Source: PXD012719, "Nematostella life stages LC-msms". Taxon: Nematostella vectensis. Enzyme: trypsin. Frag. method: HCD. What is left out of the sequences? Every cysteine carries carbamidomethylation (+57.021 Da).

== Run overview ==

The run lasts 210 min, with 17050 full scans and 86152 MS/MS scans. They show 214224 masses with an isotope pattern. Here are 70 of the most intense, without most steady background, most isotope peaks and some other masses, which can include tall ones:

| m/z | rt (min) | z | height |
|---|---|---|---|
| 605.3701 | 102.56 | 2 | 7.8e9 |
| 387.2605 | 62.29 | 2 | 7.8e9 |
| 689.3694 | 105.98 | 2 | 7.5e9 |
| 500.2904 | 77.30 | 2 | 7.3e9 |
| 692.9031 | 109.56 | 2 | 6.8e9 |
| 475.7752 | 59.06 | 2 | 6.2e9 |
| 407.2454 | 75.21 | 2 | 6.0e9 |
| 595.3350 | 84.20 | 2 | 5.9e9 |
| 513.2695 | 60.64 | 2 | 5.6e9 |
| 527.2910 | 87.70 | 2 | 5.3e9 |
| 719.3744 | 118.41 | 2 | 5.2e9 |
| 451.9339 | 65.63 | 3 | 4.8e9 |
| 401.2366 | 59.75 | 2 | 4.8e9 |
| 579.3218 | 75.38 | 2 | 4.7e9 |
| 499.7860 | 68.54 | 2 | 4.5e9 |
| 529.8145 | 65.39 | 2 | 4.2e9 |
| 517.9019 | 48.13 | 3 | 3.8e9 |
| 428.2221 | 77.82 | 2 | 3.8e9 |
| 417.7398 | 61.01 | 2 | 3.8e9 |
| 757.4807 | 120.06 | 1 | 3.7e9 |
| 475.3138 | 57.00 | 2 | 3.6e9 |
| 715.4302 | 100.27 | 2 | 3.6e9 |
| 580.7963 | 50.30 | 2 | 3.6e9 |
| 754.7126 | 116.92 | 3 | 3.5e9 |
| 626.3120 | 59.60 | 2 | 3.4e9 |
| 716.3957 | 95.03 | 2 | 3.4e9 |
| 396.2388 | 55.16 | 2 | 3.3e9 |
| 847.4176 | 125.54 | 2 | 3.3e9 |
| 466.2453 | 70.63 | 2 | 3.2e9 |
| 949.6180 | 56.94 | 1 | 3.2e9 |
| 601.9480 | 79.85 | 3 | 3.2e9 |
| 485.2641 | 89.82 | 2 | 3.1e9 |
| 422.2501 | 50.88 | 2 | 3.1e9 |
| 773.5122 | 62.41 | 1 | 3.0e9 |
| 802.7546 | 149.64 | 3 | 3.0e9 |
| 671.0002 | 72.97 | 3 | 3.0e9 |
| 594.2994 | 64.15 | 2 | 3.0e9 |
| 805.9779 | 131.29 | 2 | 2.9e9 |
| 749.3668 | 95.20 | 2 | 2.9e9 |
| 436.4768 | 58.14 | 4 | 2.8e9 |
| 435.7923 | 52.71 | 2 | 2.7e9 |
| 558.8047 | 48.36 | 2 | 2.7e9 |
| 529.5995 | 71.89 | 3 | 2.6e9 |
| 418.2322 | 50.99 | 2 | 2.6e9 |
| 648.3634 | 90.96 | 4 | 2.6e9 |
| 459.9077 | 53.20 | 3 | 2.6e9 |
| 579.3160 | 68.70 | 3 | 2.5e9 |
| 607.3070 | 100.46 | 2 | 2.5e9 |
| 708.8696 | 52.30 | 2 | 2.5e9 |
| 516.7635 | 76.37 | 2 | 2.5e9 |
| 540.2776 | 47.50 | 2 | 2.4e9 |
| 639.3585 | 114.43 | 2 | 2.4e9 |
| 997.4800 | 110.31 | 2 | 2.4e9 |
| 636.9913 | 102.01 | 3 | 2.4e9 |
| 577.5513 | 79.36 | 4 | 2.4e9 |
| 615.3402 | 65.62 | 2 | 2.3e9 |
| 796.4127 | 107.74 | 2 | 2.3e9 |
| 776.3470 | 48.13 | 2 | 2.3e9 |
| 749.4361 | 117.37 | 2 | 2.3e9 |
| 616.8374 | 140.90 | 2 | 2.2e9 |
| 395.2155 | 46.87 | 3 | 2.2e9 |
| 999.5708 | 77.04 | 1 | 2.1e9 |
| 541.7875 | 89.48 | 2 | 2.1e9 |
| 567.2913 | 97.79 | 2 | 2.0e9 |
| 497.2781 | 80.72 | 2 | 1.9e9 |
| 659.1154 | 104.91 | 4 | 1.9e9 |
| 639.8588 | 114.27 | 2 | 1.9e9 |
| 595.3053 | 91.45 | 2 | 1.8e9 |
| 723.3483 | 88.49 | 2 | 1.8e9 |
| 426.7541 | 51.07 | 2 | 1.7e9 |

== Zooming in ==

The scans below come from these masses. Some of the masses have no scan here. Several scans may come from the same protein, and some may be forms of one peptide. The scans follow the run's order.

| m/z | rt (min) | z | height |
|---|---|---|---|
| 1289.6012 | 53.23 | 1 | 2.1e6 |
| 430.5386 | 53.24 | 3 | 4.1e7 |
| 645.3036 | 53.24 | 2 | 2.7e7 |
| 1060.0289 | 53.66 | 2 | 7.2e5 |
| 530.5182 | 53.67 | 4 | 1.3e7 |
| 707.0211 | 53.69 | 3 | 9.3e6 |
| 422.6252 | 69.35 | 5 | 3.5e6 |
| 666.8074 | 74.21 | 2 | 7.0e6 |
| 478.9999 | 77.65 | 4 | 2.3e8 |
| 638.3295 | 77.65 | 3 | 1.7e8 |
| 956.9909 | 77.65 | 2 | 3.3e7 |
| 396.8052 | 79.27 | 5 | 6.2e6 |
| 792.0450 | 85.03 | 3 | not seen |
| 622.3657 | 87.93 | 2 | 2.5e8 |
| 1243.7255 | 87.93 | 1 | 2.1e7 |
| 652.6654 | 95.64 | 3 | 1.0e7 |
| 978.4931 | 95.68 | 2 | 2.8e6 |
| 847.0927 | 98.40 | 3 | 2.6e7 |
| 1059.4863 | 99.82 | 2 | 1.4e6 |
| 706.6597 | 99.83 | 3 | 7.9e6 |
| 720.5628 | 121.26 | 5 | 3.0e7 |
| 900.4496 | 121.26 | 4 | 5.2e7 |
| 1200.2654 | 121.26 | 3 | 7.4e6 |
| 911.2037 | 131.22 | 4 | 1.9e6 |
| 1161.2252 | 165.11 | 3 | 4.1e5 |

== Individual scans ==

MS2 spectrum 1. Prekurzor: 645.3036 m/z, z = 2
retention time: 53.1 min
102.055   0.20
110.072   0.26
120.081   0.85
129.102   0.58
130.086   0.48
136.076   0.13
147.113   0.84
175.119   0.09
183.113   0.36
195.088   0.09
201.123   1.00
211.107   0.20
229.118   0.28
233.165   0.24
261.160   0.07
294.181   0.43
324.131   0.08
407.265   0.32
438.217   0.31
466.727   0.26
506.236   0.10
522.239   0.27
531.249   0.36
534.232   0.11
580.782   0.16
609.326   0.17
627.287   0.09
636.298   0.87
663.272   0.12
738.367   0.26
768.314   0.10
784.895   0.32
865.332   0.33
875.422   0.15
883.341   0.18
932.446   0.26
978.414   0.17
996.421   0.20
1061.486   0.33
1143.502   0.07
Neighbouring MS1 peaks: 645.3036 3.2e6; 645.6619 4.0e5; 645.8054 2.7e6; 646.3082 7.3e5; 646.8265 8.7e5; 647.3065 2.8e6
Peaks accounted for:
102.055: a1
110.072: immonium H
120.081: immonium F
129.102: y1-H2O
130.086: y1-NH3
147.113: y1
195.088: int. GH
201.123: a2
211.107: b2-H2O
229.118: b2
233.165: int. LF-CO
261.160: int. LF
294.181: y2
324.131: int. EGH
407.265: y3
438.217: y7 2+
466.727: y8 2+
522.239: y9-H2O 2+
531.249: y9 2+
534.232: b5-H2O
580.782: y10 2+
609.326: y5
636.298: precursor-H2O 2+
663.272: b6-H2O
738.367: y6
768.314: b7
865.332: b8-H2O
875.422: y7
883.341: b8
932.446: y8
978.414: b9-H2O
996.421: b9
1061.486: y9
1143.502: b10
Best hit: EVEGHESDLFK
How sure: 99%
Also possible: none found

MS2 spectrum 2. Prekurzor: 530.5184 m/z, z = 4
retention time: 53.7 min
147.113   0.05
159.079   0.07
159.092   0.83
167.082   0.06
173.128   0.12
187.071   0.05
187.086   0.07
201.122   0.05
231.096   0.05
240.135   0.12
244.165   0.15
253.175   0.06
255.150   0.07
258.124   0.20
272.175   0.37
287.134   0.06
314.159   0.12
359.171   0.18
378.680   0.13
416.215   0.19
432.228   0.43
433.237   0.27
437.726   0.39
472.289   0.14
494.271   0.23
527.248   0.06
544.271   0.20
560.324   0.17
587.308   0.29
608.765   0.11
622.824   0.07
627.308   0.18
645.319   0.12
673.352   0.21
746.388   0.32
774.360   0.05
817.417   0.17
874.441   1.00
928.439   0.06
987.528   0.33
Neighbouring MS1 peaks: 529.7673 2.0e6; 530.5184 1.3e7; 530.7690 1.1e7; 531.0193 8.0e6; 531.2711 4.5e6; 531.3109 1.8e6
Peaks accounted for:
147.113: y1
159.092: immonium W
187.071: int. GE
231.096: int. TE
240.135: b2-H2O
258.124: int. AW
287.134: int. SAQ
314.159: b6-H2O 2+
359.171: int. TAW
378.680: b7-H2O 2+
416.215: b4
432.228: y4
437.726: y9 2+
494.271: y10 2+
527.248: b5-NH3
544.271: b5
560.324: y5
587.308: y11 2+
622.824: y12 2+
627.308: b6-H2O
645.319: b6
673.352: y13 2+
746.388: y7
774.360: b7
817.417: y8
874.441: y9
928.439: b9-H2O
987.528: y10
Best hit: KESAQTETAWIGAGEKPGMK
How sure: 99%
Also possible: none found

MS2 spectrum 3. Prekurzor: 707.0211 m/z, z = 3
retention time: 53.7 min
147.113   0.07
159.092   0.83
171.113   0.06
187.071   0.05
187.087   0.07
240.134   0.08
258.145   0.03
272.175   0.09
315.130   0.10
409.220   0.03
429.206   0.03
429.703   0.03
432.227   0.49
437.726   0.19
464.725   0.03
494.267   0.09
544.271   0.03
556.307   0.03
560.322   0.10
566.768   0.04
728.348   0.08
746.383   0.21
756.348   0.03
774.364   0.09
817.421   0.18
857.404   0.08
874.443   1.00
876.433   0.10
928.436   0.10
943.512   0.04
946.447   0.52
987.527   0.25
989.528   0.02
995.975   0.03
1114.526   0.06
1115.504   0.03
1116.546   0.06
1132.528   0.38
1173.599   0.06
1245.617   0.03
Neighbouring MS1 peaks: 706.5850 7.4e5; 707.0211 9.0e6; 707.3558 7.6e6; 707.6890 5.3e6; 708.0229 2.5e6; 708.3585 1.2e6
Same neutral mass as scan 2, at another charge and at about the same time. Recurring here: scan 2's y4, y5, y7, y8, y9, y9 2+, y10 and y10 2+.
Peaks accounted for:
147.113: y1
159.092: immonium W
171.113: int. IG
187.071: int. GE
240.134: b2-H2O
258.145: b2
315.130: int. GAGE
409.220: y8 2+
429.206: b8-H2O 2+
432.227: y4
437.726: y9 2+
464.725: b9-H2O 2+
494.267: y10 2+
544.271: b5
560.322: y5
566.768: b10 2+
746.383: y7
756.348: b7-H2O
774.364: b7
817.421: y8
857.404: b8-H2O
874.443: y9
928.436: b9-H2O
946.447: b9
987.527: y10
995.975: y19 2+
1114.526: b10-H2O
1115.504: b10-NH3
1132.528: b10
1173.599: y11
1245.617: b11
Best hit: KESAQTETAWIGAGEKPGMK
How sure: 99%
Also possible: none found

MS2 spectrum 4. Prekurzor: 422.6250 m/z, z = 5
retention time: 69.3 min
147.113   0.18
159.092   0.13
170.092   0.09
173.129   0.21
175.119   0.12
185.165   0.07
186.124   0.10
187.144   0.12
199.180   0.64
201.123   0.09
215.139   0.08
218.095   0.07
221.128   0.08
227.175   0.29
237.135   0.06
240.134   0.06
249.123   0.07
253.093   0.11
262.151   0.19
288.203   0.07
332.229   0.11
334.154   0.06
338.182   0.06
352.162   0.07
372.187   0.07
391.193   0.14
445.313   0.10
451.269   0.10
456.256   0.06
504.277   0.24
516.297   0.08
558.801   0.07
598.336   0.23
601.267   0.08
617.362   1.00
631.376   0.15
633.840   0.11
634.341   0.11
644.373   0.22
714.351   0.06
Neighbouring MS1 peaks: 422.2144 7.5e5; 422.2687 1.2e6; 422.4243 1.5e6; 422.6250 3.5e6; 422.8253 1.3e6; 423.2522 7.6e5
Peaks accounted for:
147.113: y1
159.092: immonium W
240.134: b2-H2O
332.229: y3
372.187: b3
445.313: y4
633.840: y10 2+
634.341: y10 2+ 13C
Best hit: KENEELVHDVHFWIGKK as its M+1 isotope
How sure: 75%
Also possible: something unlisted [25%]

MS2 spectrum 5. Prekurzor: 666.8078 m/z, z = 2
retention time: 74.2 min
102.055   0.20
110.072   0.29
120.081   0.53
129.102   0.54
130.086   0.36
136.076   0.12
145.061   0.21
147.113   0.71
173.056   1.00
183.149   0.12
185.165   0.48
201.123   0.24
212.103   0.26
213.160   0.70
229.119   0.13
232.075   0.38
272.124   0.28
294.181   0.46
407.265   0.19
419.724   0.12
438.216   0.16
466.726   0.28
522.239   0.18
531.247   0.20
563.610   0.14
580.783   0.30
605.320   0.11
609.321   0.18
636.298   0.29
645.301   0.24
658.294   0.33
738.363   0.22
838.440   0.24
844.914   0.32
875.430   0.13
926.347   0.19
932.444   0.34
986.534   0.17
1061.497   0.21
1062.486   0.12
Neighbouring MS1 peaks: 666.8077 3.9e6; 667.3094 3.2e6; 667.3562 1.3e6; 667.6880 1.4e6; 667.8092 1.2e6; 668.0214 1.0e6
Against scan 1, this peptide measures about 43.01 Da heavier. The peaks in common include that scan's y6, y7, y7 2+, y8, y8 2+, y9, y9 2+ and y10 2+. Moved by the same mass: that scan's b2 to 272.124, b8 to 926.347.
Peaks accounted for:
102.055: immonium E
110.072: immonium H
120.081: immonium F
129.102: y1-H2O
130.086: y1-NH3
145.061: a1
147.113: y1
173.056: b1
201.123: int. VE-CO
229.119: int. VE
272.124: b2
294.181: y2
407.265: y3
438.216: y7 2+
466.726: y8 2+
522.239: y9-H2O 2+
531.247: y9 2+
580.783: y10 2+
609.321: y5
658.294: precursor-NH3 2+
738.363: y6
875.430: y7
926.347: b8
932.444: y8
1061.497: y9
Best hit: (carb)-EVEGHESDLFK
How sure: 90%
Also possible: none found

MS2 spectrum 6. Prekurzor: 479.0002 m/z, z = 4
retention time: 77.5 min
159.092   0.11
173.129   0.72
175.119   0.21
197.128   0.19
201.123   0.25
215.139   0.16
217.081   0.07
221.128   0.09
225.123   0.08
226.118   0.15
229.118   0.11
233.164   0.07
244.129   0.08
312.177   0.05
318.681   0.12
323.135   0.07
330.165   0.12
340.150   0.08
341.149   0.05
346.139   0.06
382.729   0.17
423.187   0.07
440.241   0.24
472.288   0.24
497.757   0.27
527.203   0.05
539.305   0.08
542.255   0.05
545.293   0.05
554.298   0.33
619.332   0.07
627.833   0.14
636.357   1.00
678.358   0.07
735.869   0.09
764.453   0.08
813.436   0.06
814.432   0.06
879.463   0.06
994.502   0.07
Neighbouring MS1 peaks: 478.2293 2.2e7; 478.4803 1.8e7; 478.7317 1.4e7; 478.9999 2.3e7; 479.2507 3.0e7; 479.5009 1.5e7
Peaks accounted for:
173.129: a2
175.119: y1
197.128: int. PV
201.123: b2
217.081: int. DT
229.118: int. VE
244.129: int. DK
312.177: y2
318.681: y5 2+
330.165: b3
382.729: y6 2+
440.241: y3
497.757: y8 2+
539.305: y4
545.293: y9-H2O 2+
554.298: y9 2+
619.332: y5-NH3
627.833: y10 2+
636.357: y5
678.358: y11 2+
735.869: y12 2+
764.453: y6
994.502: y8
Best hit: TVELDTFLDDKPVQHR
How sure: 99%
Also possible: none found

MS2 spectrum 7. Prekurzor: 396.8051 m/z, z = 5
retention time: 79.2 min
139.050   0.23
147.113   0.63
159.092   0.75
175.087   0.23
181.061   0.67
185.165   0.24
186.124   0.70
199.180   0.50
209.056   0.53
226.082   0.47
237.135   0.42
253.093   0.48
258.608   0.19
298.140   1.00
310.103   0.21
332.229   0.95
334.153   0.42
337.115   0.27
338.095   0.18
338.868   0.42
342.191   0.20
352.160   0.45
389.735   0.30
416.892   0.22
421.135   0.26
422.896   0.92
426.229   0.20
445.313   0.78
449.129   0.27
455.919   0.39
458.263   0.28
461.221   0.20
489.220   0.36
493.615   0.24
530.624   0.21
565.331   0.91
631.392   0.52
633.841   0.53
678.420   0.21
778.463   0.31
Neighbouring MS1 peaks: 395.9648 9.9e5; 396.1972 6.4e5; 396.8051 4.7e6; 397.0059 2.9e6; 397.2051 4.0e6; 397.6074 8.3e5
Peaks accounted for:
147.113: y1
159.092: immonium W
186.124: int. GK
226.082: b2-H2O
237.135: int. VH
253.093: int. HD
332.229: y3
334.153: int. FW
338.868: y8 3+
352.160: int. VHD
389.735: y6 2+
422.896: y10 3+
445.313: y4
455.919: y11 3+
458.263: y7 2+
489.220: int. HDVH
493.615: y12 3+
631.392: y5
633.841: y10 2+
778.463: y6
Best hit: ENEELVHDVHFWIGKK
How sure: 99%
Also possible: none found

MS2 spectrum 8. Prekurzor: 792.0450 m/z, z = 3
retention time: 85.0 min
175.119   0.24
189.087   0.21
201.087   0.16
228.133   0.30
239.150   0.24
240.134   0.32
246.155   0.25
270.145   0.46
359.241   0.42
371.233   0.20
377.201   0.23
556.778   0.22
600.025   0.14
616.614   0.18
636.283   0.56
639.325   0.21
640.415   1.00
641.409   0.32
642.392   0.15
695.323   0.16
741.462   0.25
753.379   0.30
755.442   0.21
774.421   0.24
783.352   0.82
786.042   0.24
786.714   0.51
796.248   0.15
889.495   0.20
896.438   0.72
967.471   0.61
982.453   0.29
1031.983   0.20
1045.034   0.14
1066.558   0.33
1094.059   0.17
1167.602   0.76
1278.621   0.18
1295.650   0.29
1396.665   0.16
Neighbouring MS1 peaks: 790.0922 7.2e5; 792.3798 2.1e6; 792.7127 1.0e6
Peaks accounted for:
239.150: b2-H2O
240.134: b2-NH3
377.201: y3
636.283: y6
695.323: b11-H2O 2+
783.352: y7
786.042: precursor-H2O 3+
896.438: y8
967.471: y9
1396.665: y13
Best hit: QKEYDWKDSNLALFGSDTEK
How sure: 90%
Also possible: none found

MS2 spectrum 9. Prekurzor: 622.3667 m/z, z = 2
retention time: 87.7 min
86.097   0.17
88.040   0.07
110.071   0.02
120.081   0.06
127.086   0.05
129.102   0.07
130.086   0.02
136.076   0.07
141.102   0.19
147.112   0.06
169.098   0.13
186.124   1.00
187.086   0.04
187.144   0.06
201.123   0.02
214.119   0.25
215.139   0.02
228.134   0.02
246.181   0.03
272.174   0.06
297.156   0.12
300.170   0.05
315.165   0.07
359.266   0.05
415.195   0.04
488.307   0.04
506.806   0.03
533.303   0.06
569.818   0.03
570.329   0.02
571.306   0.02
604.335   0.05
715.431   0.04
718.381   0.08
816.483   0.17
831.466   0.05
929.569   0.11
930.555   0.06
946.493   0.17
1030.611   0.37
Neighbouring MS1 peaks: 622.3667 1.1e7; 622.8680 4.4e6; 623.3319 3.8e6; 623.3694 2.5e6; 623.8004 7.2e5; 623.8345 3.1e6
Peaks accounted for:
86.097: immonium L/I
129.102: y1-H2O
130.086: y1-NH3
147.112: y1
186.124: a2
187.144: int. TL-CO
201.123: int. VT
214.119: b2
215.139: int. TL
228.134: int. NI
246.181: y2
297.156: b3-H2O
315.165: b3
359.266: y3
488.307: y4
506.806: y9-H2O 2+
715.431: y6
816.483: y7
929.569: y8
1030.611: y9
Best hit: NVTLTNIELVK
How sure: 99%
Also possible: none found

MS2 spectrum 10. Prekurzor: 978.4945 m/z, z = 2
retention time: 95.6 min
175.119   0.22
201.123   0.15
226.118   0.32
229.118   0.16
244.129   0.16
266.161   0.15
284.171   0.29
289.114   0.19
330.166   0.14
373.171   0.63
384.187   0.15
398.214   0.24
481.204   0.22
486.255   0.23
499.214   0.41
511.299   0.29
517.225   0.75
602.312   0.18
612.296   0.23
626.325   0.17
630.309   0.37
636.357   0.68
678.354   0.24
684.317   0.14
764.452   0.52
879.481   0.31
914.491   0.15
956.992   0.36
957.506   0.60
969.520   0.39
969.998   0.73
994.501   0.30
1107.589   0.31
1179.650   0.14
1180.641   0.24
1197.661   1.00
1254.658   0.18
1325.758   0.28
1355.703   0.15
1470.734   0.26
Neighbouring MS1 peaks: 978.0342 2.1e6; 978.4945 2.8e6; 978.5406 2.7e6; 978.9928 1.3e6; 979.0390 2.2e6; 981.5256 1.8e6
Against scan 6, this peptide measures about 43.00 Da heavier. Recurring here: scan 6's y1, y5, y6, y8 and y11 2+. Shifted by that mass: that scan's b2 to 244.129, b3 to 373.171.
Peaks accounted for:
175.119: y1
201.123: int. VE-CO
226.118: b2-H2O
229.118: int. VE
244.129: b2
330.166: int. LDT
373.171: b3
486.255: b4
636.357: y5
678.354: y11 2+
684.317: b6-H2O
764.452: y6
879.481: y7
994.501: y8
1107.589: y9
1254.658: y10
1355.703: y11
1470.734: y12
Best hit: (carb)-TVELDTFLDDKPVQHR
How sure: 85%
Also possible: something unlisted [15%]

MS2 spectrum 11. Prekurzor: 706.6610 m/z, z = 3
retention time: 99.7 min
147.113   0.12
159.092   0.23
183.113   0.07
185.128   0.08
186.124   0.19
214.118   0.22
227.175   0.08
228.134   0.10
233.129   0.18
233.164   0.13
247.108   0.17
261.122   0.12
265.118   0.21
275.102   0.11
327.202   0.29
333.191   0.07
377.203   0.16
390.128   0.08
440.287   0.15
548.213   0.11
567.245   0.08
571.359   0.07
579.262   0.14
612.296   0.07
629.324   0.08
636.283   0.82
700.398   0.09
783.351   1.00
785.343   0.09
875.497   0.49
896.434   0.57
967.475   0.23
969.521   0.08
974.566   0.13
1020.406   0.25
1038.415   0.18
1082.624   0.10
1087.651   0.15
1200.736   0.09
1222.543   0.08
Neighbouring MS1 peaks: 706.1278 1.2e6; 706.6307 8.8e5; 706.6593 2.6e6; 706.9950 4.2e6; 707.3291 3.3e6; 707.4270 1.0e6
Compared with scan 8, the neutral mass is about 256.15 Da lighter. Shared peaks include scan 8's y3, y6, y7, y8 and y9.
Peaks accounted for:
147.113: y1
159.092: immonium W
185.128: int. LA
228.134: int. NL
265.118: a2
275.102: b2-H2O
377.203: y3
390.128: b3-H2O
567.245: b9-H2O 2+
579.262: y5
636.283: y6
783.351: y7
896.434: y8
967.475: y9
1020.406: b8-H2O
1038.415: b8
1222.543: b10
Best hit: EYDWKDSNLALFGSDTEK
How sure: 90%
Also possible: none found
Probably co-isolated: NVIIVPGYGLAVAK [z=2] - b2 214.118, b3 327.202, b4 440.287, y9 875.497, y10 974.566, y11 1087.651, y12 1200.736

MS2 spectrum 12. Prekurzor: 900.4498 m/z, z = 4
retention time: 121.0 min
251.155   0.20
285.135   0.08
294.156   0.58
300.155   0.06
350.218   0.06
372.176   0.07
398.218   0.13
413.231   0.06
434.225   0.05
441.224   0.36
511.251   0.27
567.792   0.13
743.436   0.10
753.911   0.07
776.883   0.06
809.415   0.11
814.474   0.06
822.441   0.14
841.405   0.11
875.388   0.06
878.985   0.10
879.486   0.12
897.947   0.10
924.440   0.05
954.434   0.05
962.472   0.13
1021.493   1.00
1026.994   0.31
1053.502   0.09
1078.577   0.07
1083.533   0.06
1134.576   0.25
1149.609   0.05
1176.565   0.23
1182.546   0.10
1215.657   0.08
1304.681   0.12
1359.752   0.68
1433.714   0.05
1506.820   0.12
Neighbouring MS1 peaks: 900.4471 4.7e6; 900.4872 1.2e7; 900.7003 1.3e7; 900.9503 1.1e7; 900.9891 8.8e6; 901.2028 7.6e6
Peaks accounted for:
300.155: int. LEG
350.218: b3
372.176: int. IEE
511.251: y9 2+
567.792: y10 2+
776.883: b13 2+
809.415: y7
841.405: b14 2+
897.947: b15 2+
924.440: y8
954.434: b8
962.472: b16 2+
1021.493: y9
1026.994: b17 2+
1053.502: b9
1083.533: b18 2+
1134.576: y10
1176.565: b20 2+
1182.546: b10
1304.681: y12
1433.714: y13
Best hit: HIVLDDCTVEKIEELEELEGILPDGENSFKK
How sure: 99%
Also possible: none found

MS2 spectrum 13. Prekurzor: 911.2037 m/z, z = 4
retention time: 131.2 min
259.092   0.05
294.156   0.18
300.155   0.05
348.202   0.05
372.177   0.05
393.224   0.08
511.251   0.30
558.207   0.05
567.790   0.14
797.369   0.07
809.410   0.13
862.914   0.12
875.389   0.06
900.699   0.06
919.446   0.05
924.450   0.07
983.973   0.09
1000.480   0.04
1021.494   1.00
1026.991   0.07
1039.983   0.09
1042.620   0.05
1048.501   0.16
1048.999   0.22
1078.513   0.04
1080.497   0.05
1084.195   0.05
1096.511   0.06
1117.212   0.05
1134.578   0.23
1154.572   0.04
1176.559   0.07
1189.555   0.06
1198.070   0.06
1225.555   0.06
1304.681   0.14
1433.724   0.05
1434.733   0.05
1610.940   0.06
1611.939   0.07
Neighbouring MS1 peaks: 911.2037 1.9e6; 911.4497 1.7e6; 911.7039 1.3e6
Relative to scan 12, this peptide measures about 43.02 Da heavier. The peaks in common include scan 12's y7, y8, y9, y9 2+, y10, y10 2+, y12 and y13. Shifted by that mass, divided by the ion's charge: that scan's b3 to 393.224, b9 to 1096.511, b10 to 1225.555, b14 2+ to 862.914, b15 2+ to 919.446.
Peaks accounted for:
259.092: int. EE
294.156: b2
300.155: int. LEG
372.177: int. IEE
393.224: b3
511.251: y9 2+
567.790: y10 2+
809.410: y7
862.914: b14 2+
919.446: b15 2+
924.450: y8
983.973: b16 2+
1021.494: y9
1039.983: b17-NH3 2+
1048.501: b17 2+
1048.999: b17 2+ 13C
1078.513: b9-H2O
1096.511: b9
1134.578: y10
1154.572: y30 3+
1189.555: b20-NH3 2+
1198.070: b20 2+
1225.555: b10
1304.681: y12
1433.724: y13
1434.733: y13 13C
Best hit: (carb)-HIVLDDCTVEKIEELEELEGILPDGENSFKK
How sure: 65%
Also possible: something unlisted [35%]

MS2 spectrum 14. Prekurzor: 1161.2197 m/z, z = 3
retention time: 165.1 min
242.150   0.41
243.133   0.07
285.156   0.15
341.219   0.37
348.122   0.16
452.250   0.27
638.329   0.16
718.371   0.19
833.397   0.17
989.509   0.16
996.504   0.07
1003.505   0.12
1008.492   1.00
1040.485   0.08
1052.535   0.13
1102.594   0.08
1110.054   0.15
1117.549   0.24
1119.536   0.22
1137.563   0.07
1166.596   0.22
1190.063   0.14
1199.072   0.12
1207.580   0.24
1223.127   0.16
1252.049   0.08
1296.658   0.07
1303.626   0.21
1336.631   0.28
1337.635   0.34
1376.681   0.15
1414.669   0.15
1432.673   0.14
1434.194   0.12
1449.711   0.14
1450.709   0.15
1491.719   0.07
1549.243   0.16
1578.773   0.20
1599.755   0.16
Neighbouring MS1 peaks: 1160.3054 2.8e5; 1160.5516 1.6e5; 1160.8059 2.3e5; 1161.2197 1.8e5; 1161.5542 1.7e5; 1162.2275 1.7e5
Peaks accounted for:
285.156: b3
718.371: y6
833.397: y7
1003.505: y9
1052.535: y18 2+
1110.054: y19 2+
1117.549: y10
1166.596: y20 2+
1223.127: y21 2+
1296.658: y22 2+
1303.626: y11
1376.681: y23 2+
1414.669: y12-NH3
1434.194: y24 2+
1491.719: y25 2+
1578.773: y13
Best hit: GNLTNDDCFIIDLGLELFQWNGIDANKEEK
How sure: 99%
Also possible: none found

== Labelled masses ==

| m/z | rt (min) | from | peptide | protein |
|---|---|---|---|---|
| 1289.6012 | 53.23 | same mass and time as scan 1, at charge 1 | EVEGHESDLFK | Gelsolin-like domain-containing protein (A7S7K4) |
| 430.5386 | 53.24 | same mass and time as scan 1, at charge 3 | EVEGHESDLFK | Gelsolin-like domain-containing protein (A7S7K4) |
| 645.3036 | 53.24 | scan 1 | EVEGHESDLFK | Gelsolin-like domain-containing protein (A7S7K4) |
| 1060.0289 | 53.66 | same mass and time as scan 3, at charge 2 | KESAQTETAWIGAGEKPGMK | Gelsolin-like domain-containing protein (A7S7K4) |
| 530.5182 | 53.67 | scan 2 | KESAQTETAWIGAGEKPGMK | Gelsolin-like domain-containing protein (A7S7K4) |
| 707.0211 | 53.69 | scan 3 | KESAQTETAWIGAGEKPGMK | Gelsolin-like domain-containing protein (A7S7K4) |
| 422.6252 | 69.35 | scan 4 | KENEELVHDVHFWIGKK as its M+1 isotope (uncertain) | Gelsolin-like domain-containing protein (A7S7K4), if the peptide is right |
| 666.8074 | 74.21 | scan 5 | (carb)-EVEGHESDLFK | Gelsolin-like domain-containing protein (A7S7K4) |
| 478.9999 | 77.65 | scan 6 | TVELDTFLDDKPVQHR | Gelsolin-like domain-containing protein (A7S7K4) |
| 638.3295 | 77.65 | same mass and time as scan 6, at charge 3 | TVELDTFLDDKPVQHR | Gelsolin-like domain-containing protein (A7S7K4) |
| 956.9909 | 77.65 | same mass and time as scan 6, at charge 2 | TVELDTFLDDKPVQHR | Gelsolin-like domain-containing protein (A7S7K4) |
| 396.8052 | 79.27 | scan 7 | ENEELVHDVHFWIGKK | Gelsolin-like domain-containing protein (A7S7K4) |
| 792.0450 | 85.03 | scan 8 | QKEYDWKDSNLALFGSDTEK | Gelsolin-like domain-containing protein (A7S7K4) |
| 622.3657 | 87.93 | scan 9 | NVTLTNIELVK | Gelsolin-like domain-containing protein (A7S7K4) |
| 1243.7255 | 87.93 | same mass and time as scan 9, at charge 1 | NVTLTNIELVK | Gelsolin-like domain-containing protein (A7S7K4) |
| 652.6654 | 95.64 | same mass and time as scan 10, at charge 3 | (carb)-TVELDTFLDDKPVQHR | Gelsolin-like domain-containing protein (A7S7K4) |
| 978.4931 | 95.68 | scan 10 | (carb)-TVELDTFLDDKPVQHR | Gelsolin-like domain-containing protein (A7S7K4) |
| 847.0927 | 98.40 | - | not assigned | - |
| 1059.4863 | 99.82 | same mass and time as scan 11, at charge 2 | EYDWKDSNLALFGSDTEK | Gelsolin-like domain-containing protein (A7S7K4) |
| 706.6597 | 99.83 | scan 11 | EYDWKDSNLALFGSDTEK | Gelsolin-like domain-containing protein (A7S7K4) |
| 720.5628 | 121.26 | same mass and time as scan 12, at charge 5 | HIVLDDCTVEKIEELEELEGILPDGENSFKK | Gelsolin-like domain-containing protein (A7S7K4) |
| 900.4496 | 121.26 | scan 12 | HIVLDDCTVEKIEELEELEGILPDGENSFKK | Gelsolin-like domain-containing protein (A7S7K4) |
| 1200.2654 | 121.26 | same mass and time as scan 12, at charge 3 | HIVLDDCTVEKIEELEELEGILPDGENSFKK | Gelsolin-like domain-containing protein (A7S7K4) |
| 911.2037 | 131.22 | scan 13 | (carb)-HIVLDDCTVEKIEELEELEGILPDGENSFKK (uncertain) | Gelsolin-like domain-containing protein (A7S7K4), if the peptide is right |
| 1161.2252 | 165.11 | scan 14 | GNLTNDDCFIIDLGLELFQWNGIDANKEEK | Gelsolin-like domain-containing protein (A7S7K4) |

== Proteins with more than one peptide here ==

- Scans 1, 2, 3, 5, 6, 7, 8, 9, 10, 11, 12 and 14: 9 peptides of Gelsolin-like domain-containing protein (NEMVEDRAFT_v1g243391, A7S7K4). These scans cover residues 7-26, 30-49, 83-98, 111-137, 175-215 and 235-265 of its 366 residues. Scans 4 and 13 may belong here too.